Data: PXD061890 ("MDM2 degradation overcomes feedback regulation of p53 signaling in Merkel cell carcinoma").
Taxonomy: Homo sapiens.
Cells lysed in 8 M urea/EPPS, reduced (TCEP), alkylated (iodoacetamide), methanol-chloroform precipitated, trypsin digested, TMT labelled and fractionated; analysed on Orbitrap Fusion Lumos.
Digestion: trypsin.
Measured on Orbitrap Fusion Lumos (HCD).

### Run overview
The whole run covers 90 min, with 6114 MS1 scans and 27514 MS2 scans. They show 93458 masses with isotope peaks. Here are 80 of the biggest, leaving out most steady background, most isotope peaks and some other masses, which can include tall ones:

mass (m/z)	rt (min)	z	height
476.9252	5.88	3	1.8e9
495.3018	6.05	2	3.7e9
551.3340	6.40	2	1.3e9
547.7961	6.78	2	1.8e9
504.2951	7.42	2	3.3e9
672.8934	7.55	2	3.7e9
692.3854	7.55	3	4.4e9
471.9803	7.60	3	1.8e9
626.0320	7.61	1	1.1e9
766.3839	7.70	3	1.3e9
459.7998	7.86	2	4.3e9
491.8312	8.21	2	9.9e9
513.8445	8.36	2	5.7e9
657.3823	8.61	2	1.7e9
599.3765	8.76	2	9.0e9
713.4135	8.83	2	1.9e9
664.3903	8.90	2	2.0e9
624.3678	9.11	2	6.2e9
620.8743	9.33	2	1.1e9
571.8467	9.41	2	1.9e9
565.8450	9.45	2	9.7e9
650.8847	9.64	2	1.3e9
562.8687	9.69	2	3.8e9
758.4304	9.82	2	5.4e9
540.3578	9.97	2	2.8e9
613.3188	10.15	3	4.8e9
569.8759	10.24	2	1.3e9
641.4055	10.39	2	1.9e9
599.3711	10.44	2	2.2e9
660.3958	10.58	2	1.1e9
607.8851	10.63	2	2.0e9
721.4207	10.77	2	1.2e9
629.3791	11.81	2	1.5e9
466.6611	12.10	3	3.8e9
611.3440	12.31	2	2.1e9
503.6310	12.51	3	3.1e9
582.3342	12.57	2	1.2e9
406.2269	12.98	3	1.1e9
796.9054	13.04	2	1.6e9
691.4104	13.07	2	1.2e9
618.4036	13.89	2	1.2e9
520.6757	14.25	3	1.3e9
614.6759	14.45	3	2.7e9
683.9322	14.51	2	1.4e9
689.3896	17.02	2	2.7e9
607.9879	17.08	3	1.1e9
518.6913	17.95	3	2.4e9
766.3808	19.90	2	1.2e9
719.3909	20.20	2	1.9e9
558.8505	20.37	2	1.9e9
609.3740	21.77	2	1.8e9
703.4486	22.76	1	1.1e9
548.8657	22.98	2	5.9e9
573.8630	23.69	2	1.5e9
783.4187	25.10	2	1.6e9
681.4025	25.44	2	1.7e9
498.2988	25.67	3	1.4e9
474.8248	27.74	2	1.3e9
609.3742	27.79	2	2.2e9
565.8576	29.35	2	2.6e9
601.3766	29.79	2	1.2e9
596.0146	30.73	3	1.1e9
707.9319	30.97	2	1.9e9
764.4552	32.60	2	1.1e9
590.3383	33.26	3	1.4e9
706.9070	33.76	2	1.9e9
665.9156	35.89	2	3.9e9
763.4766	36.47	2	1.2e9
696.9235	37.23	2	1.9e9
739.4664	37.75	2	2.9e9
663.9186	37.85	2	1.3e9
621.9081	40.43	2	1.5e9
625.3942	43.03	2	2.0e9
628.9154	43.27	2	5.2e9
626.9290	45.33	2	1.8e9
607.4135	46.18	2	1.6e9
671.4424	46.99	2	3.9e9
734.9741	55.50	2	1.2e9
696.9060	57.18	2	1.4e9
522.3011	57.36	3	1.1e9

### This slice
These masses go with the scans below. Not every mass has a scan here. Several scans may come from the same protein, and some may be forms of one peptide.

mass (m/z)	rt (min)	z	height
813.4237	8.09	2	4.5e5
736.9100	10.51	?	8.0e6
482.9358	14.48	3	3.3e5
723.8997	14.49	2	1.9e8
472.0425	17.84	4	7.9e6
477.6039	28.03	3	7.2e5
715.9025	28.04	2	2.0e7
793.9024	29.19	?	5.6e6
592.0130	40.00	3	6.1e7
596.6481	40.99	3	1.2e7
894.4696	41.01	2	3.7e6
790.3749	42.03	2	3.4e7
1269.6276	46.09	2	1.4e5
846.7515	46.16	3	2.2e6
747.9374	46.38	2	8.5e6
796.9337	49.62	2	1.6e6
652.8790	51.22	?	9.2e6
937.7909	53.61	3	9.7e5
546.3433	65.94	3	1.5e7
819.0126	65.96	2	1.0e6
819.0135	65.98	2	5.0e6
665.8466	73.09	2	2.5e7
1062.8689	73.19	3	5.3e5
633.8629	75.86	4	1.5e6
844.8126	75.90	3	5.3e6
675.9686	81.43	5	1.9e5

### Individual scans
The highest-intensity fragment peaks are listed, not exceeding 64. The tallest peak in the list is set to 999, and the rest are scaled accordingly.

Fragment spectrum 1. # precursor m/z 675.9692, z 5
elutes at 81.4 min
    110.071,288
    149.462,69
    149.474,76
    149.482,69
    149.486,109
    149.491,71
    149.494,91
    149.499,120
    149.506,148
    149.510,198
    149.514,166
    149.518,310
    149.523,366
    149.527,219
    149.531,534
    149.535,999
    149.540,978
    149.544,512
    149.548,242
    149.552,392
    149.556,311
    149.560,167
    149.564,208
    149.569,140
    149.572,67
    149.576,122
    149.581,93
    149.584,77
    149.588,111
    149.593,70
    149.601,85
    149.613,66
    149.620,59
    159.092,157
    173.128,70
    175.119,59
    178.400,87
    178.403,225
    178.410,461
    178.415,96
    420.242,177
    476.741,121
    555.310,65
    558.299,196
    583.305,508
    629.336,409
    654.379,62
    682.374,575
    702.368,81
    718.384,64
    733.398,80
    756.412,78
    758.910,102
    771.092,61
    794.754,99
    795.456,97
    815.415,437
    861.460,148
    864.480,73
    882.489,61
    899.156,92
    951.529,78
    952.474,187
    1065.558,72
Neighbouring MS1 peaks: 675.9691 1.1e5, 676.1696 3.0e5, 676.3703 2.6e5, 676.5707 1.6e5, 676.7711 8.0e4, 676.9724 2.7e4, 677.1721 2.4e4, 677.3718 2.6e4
Leading candidate: (tmtpro)-DYVLSLDLHDINREPLIIHWAASPQR
Posterior probability: 0.99
Other possibilities: none
Source protein: Semaphorin-3F (SEMA3F, Q13275)
Peaks accounted for: Imm-H (110.071) | Imm-W (159.092) | y1 (175.119) | b1 (420.242) | y8++ (476.741) | a2 (555.310) | y5 (558.299) | b2 (583.305) | y6 (629.336) | a3 (654.379) | b3 (682.374) | y18+++ (718.384) | b16+++ (733.398) | b17+++ (771.092) | b4 (795.456) | y7 (815.415) | b5-H2O (864.480) | b5 (882.489) | y8 (952.474) | y9 (1065.558)

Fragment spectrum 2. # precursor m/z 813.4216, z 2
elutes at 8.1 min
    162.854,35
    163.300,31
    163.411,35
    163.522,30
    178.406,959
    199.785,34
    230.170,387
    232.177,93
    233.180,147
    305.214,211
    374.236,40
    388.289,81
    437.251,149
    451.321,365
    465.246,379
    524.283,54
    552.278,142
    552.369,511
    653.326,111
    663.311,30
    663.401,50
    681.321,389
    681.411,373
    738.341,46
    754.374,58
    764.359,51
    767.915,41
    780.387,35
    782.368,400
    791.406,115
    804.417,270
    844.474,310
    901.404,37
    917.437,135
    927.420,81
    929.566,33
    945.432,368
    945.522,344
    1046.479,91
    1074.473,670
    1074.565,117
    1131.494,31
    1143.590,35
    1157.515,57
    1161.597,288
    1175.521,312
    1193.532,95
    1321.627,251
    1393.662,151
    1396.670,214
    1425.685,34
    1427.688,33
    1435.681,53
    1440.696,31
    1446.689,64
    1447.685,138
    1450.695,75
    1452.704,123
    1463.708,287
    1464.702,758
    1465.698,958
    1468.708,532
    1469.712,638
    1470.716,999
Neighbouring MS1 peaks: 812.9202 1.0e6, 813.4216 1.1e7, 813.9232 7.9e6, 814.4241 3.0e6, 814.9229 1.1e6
Leading candidate: (tmtpro)-C(cam)SETYETK(tmtpro)
Posterior probability: 0.99
Other possibilities: none
Source protein: SUN domain-containing protein 1 (SUN1, O94901) (or a close relative)
Peaks accounted for: whole tag (305.214) | a1 (437.251) | y1 (451.321) | b1 (465.246) | a2 (524.283) | b2 (552.278) | y2 (552.369) | a3 (653.326) | b3-H2O (663.311) | y3-H2O (663.401) | b3 (681.321) | y3 (681.411) | a4 (754.374) | b4-H2O (764.359) | b4 (782.368) | prec-H2O++ (804.417) | y4 (844.474) | a5 (917.437) | b5-H2O (927.420) | b5 (945.432) | y5 (945.522) | a6 (1046.479) | b6 (1074.473) | y6 (1074.565) | y7-H2O (1143.590) | b7-H2O (1157.515) | y7 (1161.597) | b7 (1175.521)

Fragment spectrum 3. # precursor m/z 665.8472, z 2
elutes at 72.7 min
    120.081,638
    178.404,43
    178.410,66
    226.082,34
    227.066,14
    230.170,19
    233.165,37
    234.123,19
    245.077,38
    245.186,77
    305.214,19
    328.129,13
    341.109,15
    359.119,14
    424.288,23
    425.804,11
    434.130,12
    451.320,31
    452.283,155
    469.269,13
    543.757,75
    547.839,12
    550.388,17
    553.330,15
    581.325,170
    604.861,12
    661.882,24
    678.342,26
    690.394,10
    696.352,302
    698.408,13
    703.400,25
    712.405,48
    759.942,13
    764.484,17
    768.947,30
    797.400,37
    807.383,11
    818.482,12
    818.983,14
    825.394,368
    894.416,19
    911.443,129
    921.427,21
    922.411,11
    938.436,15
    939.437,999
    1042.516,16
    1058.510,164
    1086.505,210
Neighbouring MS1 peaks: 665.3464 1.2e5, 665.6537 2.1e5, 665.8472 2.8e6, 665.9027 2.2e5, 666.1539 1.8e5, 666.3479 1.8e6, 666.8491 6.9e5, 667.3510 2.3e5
Leading candidate: (tmtpro)-FEDENFIL
Posterior probability: 0.99
Other possibilities: none
Source protein: Peptidyl-prolyl cis-trans isomerase A (PPIA, P62937)
Peaks accounted for: Imm-F (120.081) | int. ED-H2O (227.066) | int. ED (245.077) | y2 (245.186) | whole tag (305.214) | int. DEN-H2O (341.109) | int. DEN (359.119) | a1 (424.288) | b1 (452.283) | a2 (553.330) | b2 (581.325) | b3-H2O (678.342) | b3 (696.352) | a4 (797.400) | b4-H2O (807.383) | b4 (825.394) | a5 (911.443) | b5-H2O (921.427) | b5-NH3 (922.411) | b5 (939.437) | a6 (1058.510) | b6 (1086.505)

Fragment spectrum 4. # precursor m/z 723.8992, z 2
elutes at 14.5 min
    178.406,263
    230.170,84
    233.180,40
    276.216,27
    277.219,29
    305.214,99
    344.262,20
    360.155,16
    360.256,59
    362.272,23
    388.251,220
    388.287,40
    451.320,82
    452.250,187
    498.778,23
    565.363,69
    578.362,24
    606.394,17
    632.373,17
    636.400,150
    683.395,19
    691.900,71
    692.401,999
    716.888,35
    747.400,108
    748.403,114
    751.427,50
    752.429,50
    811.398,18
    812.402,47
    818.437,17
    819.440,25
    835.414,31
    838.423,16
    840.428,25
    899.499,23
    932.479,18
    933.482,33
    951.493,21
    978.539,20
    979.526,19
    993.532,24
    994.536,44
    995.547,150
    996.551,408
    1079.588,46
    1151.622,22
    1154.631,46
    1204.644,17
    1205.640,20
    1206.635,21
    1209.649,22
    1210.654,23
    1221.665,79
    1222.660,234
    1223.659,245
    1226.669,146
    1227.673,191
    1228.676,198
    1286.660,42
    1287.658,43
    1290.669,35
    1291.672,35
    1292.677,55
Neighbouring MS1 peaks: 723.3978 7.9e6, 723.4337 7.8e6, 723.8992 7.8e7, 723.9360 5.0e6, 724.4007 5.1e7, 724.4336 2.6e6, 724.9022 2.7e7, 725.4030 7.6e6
Leading candidate: (tmtpro)-M(ox)PFDANK(tmtpro)
Posterior probability: 0.90
Other possibilities: none
Source protein: Beta-catenin-like protein 1 (CTNNBL1, Q8WYA6)
Peaks accounted for: whole tag (305.214) | y1 (451.320) | b1 (452.250) | y2 (565.363) | b3-CH4SO (632.373) | y3 (636.400) | prec-CH4SO++ (691.900) | b4-CH4SO (747.400) | y4 (751.427) | b4 (811.398) | b5-CH4SO (818.437) | b6-CH4SO (932.479) | y6 (995.547)

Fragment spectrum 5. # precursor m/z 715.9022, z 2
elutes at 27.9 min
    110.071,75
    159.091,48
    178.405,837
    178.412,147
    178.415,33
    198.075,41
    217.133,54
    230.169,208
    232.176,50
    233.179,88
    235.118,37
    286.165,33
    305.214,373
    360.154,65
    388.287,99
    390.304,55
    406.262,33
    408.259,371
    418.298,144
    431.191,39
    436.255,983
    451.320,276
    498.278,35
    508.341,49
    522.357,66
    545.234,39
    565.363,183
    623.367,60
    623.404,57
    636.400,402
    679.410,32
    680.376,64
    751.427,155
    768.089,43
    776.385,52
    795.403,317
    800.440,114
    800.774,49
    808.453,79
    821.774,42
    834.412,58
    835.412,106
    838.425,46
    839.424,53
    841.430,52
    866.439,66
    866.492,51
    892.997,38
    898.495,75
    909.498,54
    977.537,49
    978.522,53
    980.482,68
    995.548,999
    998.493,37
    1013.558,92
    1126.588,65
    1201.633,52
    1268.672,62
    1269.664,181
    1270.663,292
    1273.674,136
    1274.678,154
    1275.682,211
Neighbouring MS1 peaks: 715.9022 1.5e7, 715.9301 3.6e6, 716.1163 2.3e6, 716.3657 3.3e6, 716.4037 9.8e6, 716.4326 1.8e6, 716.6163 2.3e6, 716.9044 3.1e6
Compared with scan 4, the neutral mass is about 15.99 Da lighter. Shared peaks include that scan's y1, y2, y3, y4 and y6. Shifted by that mass: scan 4's b1 to 436.255, b4 to 795.403.
Leading candidate: (tmtpro)-MPFDANK(tmtpro)
Posterior probability: 0.99
Other possibilities: none
Source protein: Beta-catenin-like protein 1 (CTNNBL1, Q8WYA6)
Peaks accounted for: whole tag (305.214) | int. PFD (360.154) | a1 (408.259) | int. PFDA (431.191) | b1 (436.255) | y1 (451.320) | y6++ (498.278) | int. PFDAN (545.234) | y2 (565.363) | y3 (636.400) | b3 (680.376) | y4 (751.427) | b4 (795.403) | b5 (866.439) | y5 (898.495) | y6-H2O (977.537) | y6-NH3 (978.522) | b6 (980.482) | y6 (995.548)

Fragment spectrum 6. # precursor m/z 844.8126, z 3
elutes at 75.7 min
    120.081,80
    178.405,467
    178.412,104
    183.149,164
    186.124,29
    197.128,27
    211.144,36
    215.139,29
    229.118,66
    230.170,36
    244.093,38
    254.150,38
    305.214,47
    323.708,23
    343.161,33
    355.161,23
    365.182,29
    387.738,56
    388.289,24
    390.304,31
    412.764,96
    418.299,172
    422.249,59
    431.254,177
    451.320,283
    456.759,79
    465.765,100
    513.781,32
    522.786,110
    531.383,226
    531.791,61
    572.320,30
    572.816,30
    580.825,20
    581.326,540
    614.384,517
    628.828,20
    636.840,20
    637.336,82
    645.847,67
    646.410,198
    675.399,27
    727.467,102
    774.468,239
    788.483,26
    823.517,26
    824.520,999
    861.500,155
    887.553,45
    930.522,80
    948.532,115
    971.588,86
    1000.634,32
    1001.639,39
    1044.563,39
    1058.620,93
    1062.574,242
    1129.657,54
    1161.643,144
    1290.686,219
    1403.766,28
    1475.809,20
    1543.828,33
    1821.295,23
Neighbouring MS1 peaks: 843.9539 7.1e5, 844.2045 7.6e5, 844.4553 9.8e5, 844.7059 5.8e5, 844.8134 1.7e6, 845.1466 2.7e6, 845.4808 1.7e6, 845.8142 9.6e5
Leading candidate: (tmtpro)-IIDQSSNVEIASFPIYK(tmtpro)
Posterior probability: 0.99
Other possibilities: none
Source protein: Rab GTPase-activating protein 1-like (RABGAP1L, Q5R372)
Peaks accounted for: Imm-F (120.081) | int. PI-CO (183.149) | int. PI (211.144) | int. ID (229.118) | int. DQ (244.093) | whole tag (305.214) | int. NVE (343.161) | a1 (390.304) | y4++ (412.764) | b1 (418.299) | y1 (451.320) | b2 (531.383) | y2 (614.384) | b3 (646.410) | y3 (727.467) | b4 (774.468) | y4 (824.520) | b5 (861.500) | b6-H2O (930.522) | b6 (948.532) | y5 (971.588) | b7-H2O (1044.563) | y6 (1058.620) | b7 (1062.574) | y7 (1129.657) | b8 (1161.643) | b9 (1290.686) | b10 (1403.766) | b12-H2O (1543.828)

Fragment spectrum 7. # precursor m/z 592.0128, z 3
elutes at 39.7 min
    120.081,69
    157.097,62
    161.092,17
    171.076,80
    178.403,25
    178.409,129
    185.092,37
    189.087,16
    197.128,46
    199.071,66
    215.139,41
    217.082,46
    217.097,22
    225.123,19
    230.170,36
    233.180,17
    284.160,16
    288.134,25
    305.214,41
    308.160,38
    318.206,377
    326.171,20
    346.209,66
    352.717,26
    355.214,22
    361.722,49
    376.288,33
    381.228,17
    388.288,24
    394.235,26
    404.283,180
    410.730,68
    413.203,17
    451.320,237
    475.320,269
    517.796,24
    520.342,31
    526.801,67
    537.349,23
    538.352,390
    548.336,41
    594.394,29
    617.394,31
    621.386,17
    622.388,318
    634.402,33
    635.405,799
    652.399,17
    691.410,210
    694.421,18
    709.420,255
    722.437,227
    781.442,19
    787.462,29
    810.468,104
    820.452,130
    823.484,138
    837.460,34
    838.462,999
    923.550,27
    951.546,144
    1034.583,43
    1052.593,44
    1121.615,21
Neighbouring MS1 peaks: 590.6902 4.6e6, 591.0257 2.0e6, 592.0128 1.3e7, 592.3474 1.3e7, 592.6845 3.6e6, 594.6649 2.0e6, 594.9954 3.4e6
Leading candidate: (tmtpro)-VAFSEITSPSK(tmtpro)
Posterior probability: 0.99
Other possibilities: none
Source protein: Origin recognition complex subunit 1 (ORC1, Q13415)
Peaks accounted for: Imm-F (120.081) | int. SP-CO (157.097) | int. TS-CO (161.092) | int. TS-H2O (171.076) | int. SP (185.092) | int. TS (189.087) | int. IT-H2O (197.128) | int. SE-H2O (199.071) | int. IT (215.139) | int. SE (217.082) | whole tag (305.214) | y3++ (318.206) | y4-H2O++ (352.717) | y4++ (361.722) | a1 (376.288) | b1 (404.283) | y1 (451.320) | b2 (475.320) | y2-H2O (520.342) | y2 (538.352) | a3 (594.394) | y3-H2O (617.394) | b3 (622.388) | y3 (635.405) | b4-H2O (691.410) | b4 (709.420) | y4 (722.437) | a5 (810.468) | b5-H2O (820.452) | y5 (823.484) | b5 (838.462) | a6 (923.550) | b6 (951.546) | b7-H2O (1034.583) | b7 (1052.593) | b8-H2O (1121.615)

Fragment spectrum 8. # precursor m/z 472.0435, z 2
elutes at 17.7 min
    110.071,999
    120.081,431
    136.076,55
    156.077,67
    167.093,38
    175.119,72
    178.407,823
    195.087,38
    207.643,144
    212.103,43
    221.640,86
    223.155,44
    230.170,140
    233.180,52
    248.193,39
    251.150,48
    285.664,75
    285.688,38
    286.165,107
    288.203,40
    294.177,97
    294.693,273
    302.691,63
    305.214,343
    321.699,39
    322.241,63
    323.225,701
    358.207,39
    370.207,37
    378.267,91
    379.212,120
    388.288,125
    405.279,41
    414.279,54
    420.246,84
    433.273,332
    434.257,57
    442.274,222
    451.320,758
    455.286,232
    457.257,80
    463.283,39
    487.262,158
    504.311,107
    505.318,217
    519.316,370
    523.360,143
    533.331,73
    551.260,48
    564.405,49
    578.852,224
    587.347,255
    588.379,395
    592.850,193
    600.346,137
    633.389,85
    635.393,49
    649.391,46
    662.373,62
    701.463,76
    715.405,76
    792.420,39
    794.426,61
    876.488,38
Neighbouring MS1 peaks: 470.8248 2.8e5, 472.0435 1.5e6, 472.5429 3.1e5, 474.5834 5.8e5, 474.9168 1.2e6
Leading candidate: no confident match

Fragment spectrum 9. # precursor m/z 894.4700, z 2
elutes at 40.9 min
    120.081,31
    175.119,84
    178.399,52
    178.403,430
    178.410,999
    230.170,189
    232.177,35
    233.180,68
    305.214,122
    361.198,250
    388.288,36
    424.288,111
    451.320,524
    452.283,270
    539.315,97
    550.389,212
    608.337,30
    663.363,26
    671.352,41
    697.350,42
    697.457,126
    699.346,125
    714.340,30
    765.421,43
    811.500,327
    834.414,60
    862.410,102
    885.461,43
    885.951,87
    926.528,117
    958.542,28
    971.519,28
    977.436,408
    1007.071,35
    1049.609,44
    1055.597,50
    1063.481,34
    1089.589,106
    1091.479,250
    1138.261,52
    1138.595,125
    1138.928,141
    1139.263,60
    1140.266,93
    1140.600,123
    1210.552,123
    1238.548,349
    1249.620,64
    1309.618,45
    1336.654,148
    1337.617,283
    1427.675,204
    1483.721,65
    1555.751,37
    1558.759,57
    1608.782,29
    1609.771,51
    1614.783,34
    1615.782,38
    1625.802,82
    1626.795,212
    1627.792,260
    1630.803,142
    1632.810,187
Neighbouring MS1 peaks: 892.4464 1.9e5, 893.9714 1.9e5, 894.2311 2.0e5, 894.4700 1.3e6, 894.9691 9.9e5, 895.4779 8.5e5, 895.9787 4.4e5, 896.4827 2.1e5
Leading candidate: (tmtpro)-FSC(cam)YDNFVK(tmtpro)
Posterior probability: 0.99
Other possibilities: none
Source protein: Mitochondrial protein C2orf69 (C2orf69, Q8N8R5)
Peaks accounted for: Imm-F (120.081) | whole tag (305.214) | a1 (424.288) | y1 (451.320) | b1 (452.283) | b2 (539.315) | y2 (550.389) | a3 (671.352) | y3 (697.457) | b3 (699.346) | y4 (811.500) | a4 (834.414) | b4 (862.410) | prec-H2O++ (885.461) | prec-NH3++ (885.951) | y5 (926.528) | b5 (977.436) | a6 (1063.481) | y6 (1089.589) | b6 (1091.479) | a7 (1210.552) | b7 (1238.548) | y7 (1249.620) | a8 (1309.618) | y8 (1336.654) | b8 (1337.617)

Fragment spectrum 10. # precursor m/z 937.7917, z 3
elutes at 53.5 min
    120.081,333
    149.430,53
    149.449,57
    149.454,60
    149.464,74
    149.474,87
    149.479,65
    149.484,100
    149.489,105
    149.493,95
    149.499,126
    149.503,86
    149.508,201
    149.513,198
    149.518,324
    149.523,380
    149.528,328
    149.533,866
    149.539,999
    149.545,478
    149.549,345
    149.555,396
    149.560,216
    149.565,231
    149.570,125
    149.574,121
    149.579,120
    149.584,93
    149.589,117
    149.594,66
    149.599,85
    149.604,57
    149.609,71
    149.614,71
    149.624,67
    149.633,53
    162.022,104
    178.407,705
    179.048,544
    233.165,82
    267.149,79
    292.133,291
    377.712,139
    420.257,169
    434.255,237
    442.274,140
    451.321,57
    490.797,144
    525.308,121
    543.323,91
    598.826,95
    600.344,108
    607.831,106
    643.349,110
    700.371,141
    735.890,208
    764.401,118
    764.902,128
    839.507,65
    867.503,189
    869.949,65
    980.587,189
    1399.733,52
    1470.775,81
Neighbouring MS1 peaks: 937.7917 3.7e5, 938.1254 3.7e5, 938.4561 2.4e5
Leading candidate: (tmtpro)-HTGPGILSM(ox)ANAGPNTNGSQFFIC(cam)
Posterior probability: 0.99
Other possibilities: none
Source protein: Peptidyl-prolyl cis-trans isomerase A (PPIA, P62937)
Peaks accounted for: Imm-F (120.081) | y1 (179.048) | y2 (292.133) | b5++ (377.712) | b6++ (434.255) | b1 (442.274) | b7++ (490.797) | b2-H2O (525.308) | b2 (543.323) | b9-H2O++ (598.826) | b3 (600.344) | b9++ (607.831) | b10++ (643.349) | b11++ (700.371) | b12++ (735.890) | b13++ (764.401) | b13++ M+1 (764.902) | a6 (839.507) | b6 (867.503) | b15++ (869.949) | b7 (980.587) | b11 (1399.733) | b12 (1470.775)

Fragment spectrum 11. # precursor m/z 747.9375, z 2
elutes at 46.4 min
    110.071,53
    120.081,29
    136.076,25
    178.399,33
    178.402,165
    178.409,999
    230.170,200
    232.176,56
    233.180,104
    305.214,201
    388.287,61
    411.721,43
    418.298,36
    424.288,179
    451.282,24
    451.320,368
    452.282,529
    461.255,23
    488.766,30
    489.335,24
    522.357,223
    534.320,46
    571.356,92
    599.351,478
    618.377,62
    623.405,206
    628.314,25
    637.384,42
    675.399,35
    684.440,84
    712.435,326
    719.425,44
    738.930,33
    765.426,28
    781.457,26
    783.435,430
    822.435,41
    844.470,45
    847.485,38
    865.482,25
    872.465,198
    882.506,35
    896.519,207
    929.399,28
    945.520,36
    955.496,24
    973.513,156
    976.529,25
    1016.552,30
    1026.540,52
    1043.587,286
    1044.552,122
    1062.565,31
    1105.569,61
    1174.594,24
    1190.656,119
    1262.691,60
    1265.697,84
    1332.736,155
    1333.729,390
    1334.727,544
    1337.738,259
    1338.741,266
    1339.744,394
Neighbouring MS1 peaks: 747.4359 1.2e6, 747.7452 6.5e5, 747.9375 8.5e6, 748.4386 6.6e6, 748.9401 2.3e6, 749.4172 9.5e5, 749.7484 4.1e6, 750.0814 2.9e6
Leading candidate: (tmtpro)-FFIC(cam)TAK(tmtpro)
Posterior probability: 0.99
Other possibilities: none
Source protein: Peptidyl-prolyl cis-trans isomerase A (PPIA, P62937) (or a close relative)
Peaks accounted for: Imm-F (120.081) | whole tag (305.214) | a1 (424.288) | y1 (451.320) | b1 (452.282) | y2 (522.357) | a2 (571.356) | b2 (599.351) | y3 (623.405) | a3 (684.440) | b3 (712.435) | prec-H2O++ (738.930) | y4-H2O (765.426) | y4 (783.435) | a4 (844.470) | b4 (872.465) | y5 (896.519) | a5 (945.520) | b5-H2O (955.496) | b5 (973.513) | a6 (1016.552) | b6-H2O (1026.540) | y6 (1043.587) | b6 (1044.552)

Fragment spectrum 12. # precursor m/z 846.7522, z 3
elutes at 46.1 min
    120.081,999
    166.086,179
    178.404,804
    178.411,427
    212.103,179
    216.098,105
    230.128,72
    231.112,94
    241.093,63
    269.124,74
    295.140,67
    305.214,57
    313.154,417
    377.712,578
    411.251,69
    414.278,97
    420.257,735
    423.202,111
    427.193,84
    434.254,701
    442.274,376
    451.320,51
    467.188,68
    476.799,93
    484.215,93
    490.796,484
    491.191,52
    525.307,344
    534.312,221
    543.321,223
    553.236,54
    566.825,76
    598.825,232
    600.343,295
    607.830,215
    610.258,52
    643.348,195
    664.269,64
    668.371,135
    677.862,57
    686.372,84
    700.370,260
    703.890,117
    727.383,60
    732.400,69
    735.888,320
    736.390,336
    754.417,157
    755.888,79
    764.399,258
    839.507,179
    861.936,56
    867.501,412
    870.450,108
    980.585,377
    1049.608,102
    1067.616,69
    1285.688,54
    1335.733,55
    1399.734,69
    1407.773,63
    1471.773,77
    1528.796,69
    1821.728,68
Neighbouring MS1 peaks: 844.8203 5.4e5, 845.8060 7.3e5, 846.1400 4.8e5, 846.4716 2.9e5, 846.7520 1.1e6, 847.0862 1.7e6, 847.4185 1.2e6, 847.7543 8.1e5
Relative to scan 10, this peptide measures about 273.12 Da lighter. Shared peaks include scan 10's b7, b7++, b9++, b10++, b11, b11++, b12++ and b13++.
Leading candidate: (tmtpro)-HTGPGILSM(ox)ANAGPNTNGSQFF
Posterior probability: 0.99
Other possibilities: none
Source protein: Peptidyl-prolyl cis-trans isomerase A (PPIA, P62937)
Peaks accounted for: Imm-F (120.081) | y1 (166.086) | int. PN (212.103) | int. NT (216.098) | int. GPN (269.124) | whole tag (305.214) | y2 (313.154) | b5++ (377.712) | a1 (414.278) | y3-H2O (423.202) | int. PNTN (427.193) | b6++ (434.254) | b1 (442.274) | int. PNTNG (484.215) | b7++ (490.796) | b2-H2O (525.307) | b8++ (534.312) | b2 (543.321) | b9-H2O++ (598.825) | b3 (600.343) | b9++ (607.830) | b10++ (643.348) | b11++ (700.370) | b12++ (735.888) | b12++ M+1 (736.390) | b5 (754.417) | b13-NH3++ (755.888) | b13++ (764.399) | a6 (839.507) | b6 (867.501) | b7 (980.585) | b8-H2O (1049.608) | b8 (1067.616) | b10 (1285.688) | b11-CH4SO (1335.733) | b11 (1399.734)

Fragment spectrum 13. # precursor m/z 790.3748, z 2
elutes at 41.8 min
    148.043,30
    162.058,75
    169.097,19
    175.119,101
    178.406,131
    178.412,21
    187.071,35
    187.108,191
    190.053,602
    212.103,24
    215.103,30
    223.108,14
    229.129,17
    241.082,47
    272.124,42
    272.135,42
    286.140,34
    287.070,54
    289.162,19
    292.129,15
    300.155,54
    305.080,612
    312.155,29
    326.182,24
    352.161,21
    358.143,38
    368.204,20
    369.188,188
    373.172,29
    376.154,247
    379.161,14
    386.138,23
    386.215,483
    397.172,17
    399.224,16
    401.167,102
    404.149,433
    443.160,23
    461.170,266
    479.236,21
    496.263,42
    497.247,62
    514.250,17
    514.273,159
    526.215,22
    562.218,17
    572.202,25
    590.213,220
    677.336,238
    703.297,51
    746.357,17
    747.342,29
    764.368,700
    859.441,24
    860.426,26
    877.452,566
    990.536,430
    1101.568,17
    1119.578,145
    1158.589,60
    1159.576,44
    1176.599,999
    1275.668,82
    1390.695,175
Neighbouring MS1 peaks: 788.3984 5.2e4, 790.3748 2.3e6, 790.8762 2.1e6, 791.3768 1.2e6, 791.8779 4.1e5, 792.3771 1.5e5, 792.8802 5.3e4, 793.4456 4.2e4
Leading candidate: (ac)-M(ox)DVGELLSYQPNR
Posterior probability: 0.99
Other possibilities: none
Source protein: Beta-catenin-like protein 1 (CTNNBL1, Q8WYA6)
Peaks accounted for: a1 (162.058) | y1 (175.119) | int. GE (187.071) | int. DV-CO (187.108) | b1 (190.053) | int. PN (212.103) | int. DV (215.103) | b2-CH4SO (241.082) | int. DVG (272.124) | y2-NH3 (272.135) | int. VGE (286.140) | b2-H2O (287.070) | y2 (289.162) | int. YQ (292.129) | int. GEL (300.155) | b2 (305.080) | y3-H2O (368.204) | y3-NH3 (369.188) | a3 (376.154) | int. SYQ (379.161) | b3-H2O (386.138) | y3 (386.215) | b4-CH4SO (397.172) | int. VGEL (399.224) | int. DVGE (401.167) | b3 (404.149) | b4-H2O (443.160) | b4 (461.170) | y4-H2O (496.263) | y4-NH3 (497.247) | y4 (514.273) | b5-CH4SO (526.215) | a5 (562.218) | b5-H2O (572.202) | b5 (590.213) | y5 (677.336) | b6 (703.297) | y6-H2O (746.357) | y6-NH3 (747.342) | y6 (764.368) | y7-H2O (859.441) | y7-NH3 (860.426) | y7 (877.452) | y8 (990.536) | y9-H2O (1101.568) | y9 (1119.578) | y10-H2O (1158.589) | y10-NH3 (1159.576) | y10 (1176.599) | y11 (1275.668) | y12 (1390.695)

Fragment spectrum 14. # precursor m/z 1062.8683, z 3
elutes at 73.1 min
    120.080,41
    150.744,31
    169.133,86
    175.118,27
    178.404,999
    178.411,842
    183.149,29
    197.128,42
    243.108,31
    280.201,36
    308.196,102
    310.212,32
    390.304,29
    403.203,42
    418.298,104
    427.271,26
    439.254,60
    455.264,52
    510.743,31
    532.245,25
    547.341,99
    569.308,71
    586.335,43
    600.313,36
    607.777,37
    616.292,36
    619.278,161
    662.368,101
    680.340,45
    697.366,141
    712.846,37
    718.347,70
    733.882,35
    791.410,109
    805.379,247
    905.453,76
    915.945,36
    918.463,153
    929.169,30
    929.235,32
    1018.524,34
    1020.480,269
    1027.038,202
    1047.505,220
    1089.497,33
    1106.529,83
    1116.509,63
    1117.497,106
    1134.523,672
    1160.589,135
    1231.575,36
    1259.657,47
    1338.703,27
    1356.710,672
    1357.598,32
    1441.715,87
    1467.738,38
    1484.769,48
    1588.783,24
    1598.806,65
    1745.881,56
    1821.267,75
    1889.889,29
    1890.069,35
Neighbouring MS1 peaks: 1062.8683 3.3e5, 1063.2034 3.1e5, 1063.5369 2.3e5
Leading candidate: (tmtpro)-LEDENDNPPIFNQPVIELSVSENNR
Posterior probability: 0.99
Other possibilities: none
Source protein: Protocadherin-9 (PCDH9, Q9HC56)
Peaks accounted for: Imm-F (120.080) | int. PV-CO (169.133) | y1 (175.118) | int. PV (197.128) | int. NQ (243.108) | int. PPI (308.196) | int. PVI (310.212) | a1 (390.304) | y3 (403.203) | b1 (418.298) | int. PVIE (439.254) | int. PPIF (455.264) | y4 (532.245) | b2 (547.341) | int. PPIFN (569.308) | int. PIFNQ (600.313) | y5 (619.278) | b3 (662.368) | int. PPIFNQ (697.366) | y6 (718.347) | y13-H2O++ (733.882) | b4 (791.410) | y7 (805.379) | b5 (905.453) | y8 (918.463) | y18-NH3++ (1018.524) | b6 (1020.480) | y18++ (1027.038) | y9 (1047.505) | a7 (1106.529) | b7-H2O (1116.509) | b7-NH3 (1117.497) | b7 (1134.523) | y10 (1160.589) | b8 (1231.575) | y11 (1259.657) | y12-H2O (1338.703) | y12 (1356.710) | b10 (1441.715) | y13-NH3 (1467.738) | y13 (1484.769) | b11 (1588.783) | y14 (1598.806) | y15 (1745.881)

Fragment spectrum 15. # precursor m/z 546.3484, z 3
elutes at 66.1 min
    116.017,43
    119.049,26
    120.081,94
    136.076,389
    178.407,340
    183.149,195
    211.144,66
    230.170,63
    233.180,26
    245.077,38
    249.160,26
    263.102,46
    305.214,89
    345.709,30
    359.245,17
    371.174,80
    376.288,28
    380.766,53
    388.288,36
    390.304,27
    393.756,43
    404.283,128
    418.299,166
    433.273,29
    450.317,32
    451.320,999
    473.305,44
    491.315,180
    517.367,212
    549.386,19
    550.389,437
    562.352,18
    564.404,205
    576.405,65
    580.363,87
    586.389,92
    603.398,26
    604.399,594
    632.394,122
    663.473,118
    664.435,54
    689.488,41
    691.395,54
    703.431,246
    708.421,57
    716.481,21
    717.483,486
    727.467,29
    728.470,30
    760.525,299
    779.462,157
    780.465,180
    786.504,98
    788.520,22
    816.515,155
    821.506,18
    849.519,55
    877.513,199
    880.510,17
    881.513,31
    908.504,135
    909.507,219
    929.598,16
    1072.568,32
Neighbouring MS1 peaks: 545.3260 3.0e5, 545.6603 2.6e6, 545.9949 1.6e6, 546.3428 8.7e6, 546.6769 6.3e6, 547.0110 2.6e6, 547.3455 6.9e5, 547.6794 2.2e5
Leading candidate: (tmtpro)-VSLIC(cam)PLVK(tmtpro)
Posterior probability: 0.99
Other possibilities: none
Source protein: E3 SUMO-protein ligase PIAS4 (PIAS4, Q8N2W9)
Peaks accounted for: int. PL-CO (183.149) | int. PL (211.144) | whole tag (305.214) | int. IC(cam)P (371.174) | a1 (376.288) | y4++ (380.766) | b1 (404.283) | y1 (451.320) | b2-H2O (473.305) | b2 (491.315) | y2 (550.389) | a3 (576.405) | b3-H2O (586.389) | b3 (604.399) | y3 (663.473) | a4 (689.488) | b4 (717.483) | y4 (760.525) | a5 (849.519) | b5 (877.513)
Another precursor seems to contribute: (tmtpro)-VLDAIIQEK(tmtpro) (3+, m/z 546.34): b2 (517.367) | y2 (580.363) | b3 (632.394) | b4 (703.431) | y3 (708.421) | b5 (816.515) | y4 (821.506) | b6 (929.598)

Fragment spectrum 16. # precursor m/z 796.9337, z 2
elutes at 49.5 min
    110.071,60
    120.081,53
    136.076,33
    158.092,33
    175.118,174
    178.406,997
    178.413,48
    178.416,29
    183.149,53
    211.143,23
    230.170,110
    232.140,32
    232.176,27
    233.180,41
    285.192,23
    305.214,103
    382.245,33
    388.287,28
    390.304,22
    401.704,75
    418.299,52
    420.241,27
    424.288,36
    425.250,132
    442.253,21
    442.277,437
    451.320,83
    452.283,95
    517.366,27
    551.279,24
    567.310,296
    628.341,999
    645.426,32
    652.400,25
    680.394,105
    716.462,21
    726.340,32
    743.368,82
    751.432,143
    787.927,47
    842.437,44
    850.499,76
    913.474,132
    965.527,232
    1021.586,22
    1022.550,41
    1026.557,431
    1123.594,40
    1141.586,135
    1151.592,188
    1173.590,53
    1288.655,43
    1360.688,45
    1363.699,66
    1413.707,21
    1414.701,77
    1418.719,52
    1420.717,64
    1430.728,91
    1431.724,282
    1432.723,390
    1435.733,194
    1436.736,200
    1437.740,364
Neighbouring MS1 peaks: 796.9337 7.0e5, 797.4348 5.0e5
Leading candidate: (tmtpro)-FDIAVDGEPLGR
Posterior probability: 0.99
Other possibilities: none
Source protein: Peptidyl-prolyl cis-trans isomerase A (PPIA, P62937)
Peaks accounted for: Imm-F (120.081) | y1-NH3 (158.092) | y1 (175.118) | int. PL-CO (183.149) | int. PL (211.143) | y2 (232.140) | whole tag (305.214) | a1 (424.288) | y4-NH3 (425.250) | y4 (442.277) | b1 (452.283) | b2 (567.310) | y6 (628.341) | a3 (652.400) | b3 (680.394) | y7-NH3 (726.340) | y7 (743.368) | b4 (751.432) | prec-H2O++ (787.927) | y8 (842.437) | b5 (850.499) | y9 (913.474) | b6 (965.527) | b7 (1022.550) | y10 (1026.557) | a8 (1123.594) | y11 (1141.586) | b8 (1151.592)

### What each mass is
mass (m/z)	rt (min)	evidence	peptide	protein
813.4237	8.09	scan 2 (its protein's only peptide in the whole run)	(tmtpro)-C(cam)SETYETK(tmtpro)	SUN1 (or a close relative) (rests on one peptide)
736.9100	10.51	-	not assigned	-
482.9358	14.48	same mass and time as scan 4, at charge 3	(tmtpro)-M(ox)PFDANK(tmtpro)	CTNNBL1
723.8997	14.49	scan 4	(tmtpro)-M(ox)PFDANK(tmtpro)	CTNNBL1
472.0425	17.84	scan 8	not assigned	-
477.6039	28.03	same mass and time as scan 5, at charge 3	(tmtpro)-MPFDANK(tmtpro)	CTNNBL1
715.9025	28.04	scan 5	(tmtpro)-MPFDANK(tmtpro)	CTNNBL1
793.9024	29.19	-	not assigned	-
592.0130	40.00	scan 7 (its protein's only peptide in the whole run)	(tmtpro)-VAFSEITSPSK(tmtpro)	ORC1 (rests on one peptide)
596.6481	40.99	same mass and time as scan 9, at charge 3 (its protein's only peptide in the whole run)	(tmtpro)-FSC(cam)YDNFVK(tmtpro)	C2orf69 (rests on one peptide)
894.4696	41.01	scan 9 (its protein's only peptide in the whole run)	(tmtpro)-FSC(cam)YDNFVK(tmtpro)	C2orf69 (rests on one peptide)
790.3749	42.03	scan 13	(ac)-M(ox)DVGELLSYQPNR	CTNNBL1
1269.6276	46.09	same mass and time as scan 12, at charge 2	(tmtpro)-HTGPGILSM(ox)ANAGPNTNGSQFF	PPIA
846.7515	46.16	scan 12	(tmtpro)-HTGPGILSM(ox)ANAGPNTNGSQFF	PPIA
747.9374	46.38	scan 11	(tmtpro)-FFIC(cam)TAK(tmtpro)	PPIA (or a close relative)
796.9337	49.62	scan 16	(tmtpro)-FDIAVDGEPLGR	PPIA
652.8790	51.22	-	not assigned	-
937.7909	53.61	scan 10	(tmtpro)-HTGPGILSM(ox)ANAGPNTNGSQFFIC(cam)	PPIA
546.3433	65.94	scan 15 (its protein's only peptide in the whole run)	(tmtpro)-VSLIC(cam)PLVK(tmtpro)	PIAS4 (rests on one peptide)
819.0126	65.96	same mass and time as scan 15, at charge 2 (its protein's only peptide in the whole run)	(tmtpro)-VSLIC(cam)PLVK(tmtpro)	PIAS4 (rests on one peptide)
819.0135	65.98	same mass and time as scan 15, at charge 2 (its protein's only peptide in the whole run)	(tmtpro)-VSLIC(cam)PLVK(tmtpro)	PIAS4 (rests on one peptide)
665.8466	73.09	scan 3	(tmtpro)-FEDENFIL	PPIA
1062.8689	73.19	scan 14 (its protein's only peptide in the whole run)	(tmtpro)-LEDENDNPPIFNQPVIELSVSENNR	PCDH9 (rests on one peptide)
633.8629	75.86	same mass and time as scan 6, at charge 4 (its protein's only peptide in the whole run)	(tmtpro)-IIDQSSNVEIASFPIYK(tmtpro)	RABGAP1L (rests on one peptide)
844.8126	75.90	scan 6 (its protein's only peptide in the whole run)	(tmtpro)-IIDQSSNVEIASFPIYK(tmtpro)	RABGAP1L (rests on one peptide)
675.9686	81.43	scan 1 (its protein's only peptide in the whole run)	(tmtpro)-DYVLSLDLHDINREPLIIHWAASPQR	SEMA3F (rests on one peptide)

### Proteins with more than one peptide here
- Scans 3, 10, 11, 12 and 16: 5 peptides of Peptidyl-prolyl cis-trans isomerase A (PPIA, P62937). These scans cover residues 8-19, 83-90 and 92-118 of its 165 residues. 1 of the peptides could also come from a close relative.
- Scans 4, 5 and 13: 2 peptides of Beta-catenin-like protein 1 (CTNNBL1, Q8WYA6). These scans cover residues 1-13 and 253-259 of its 563 residues.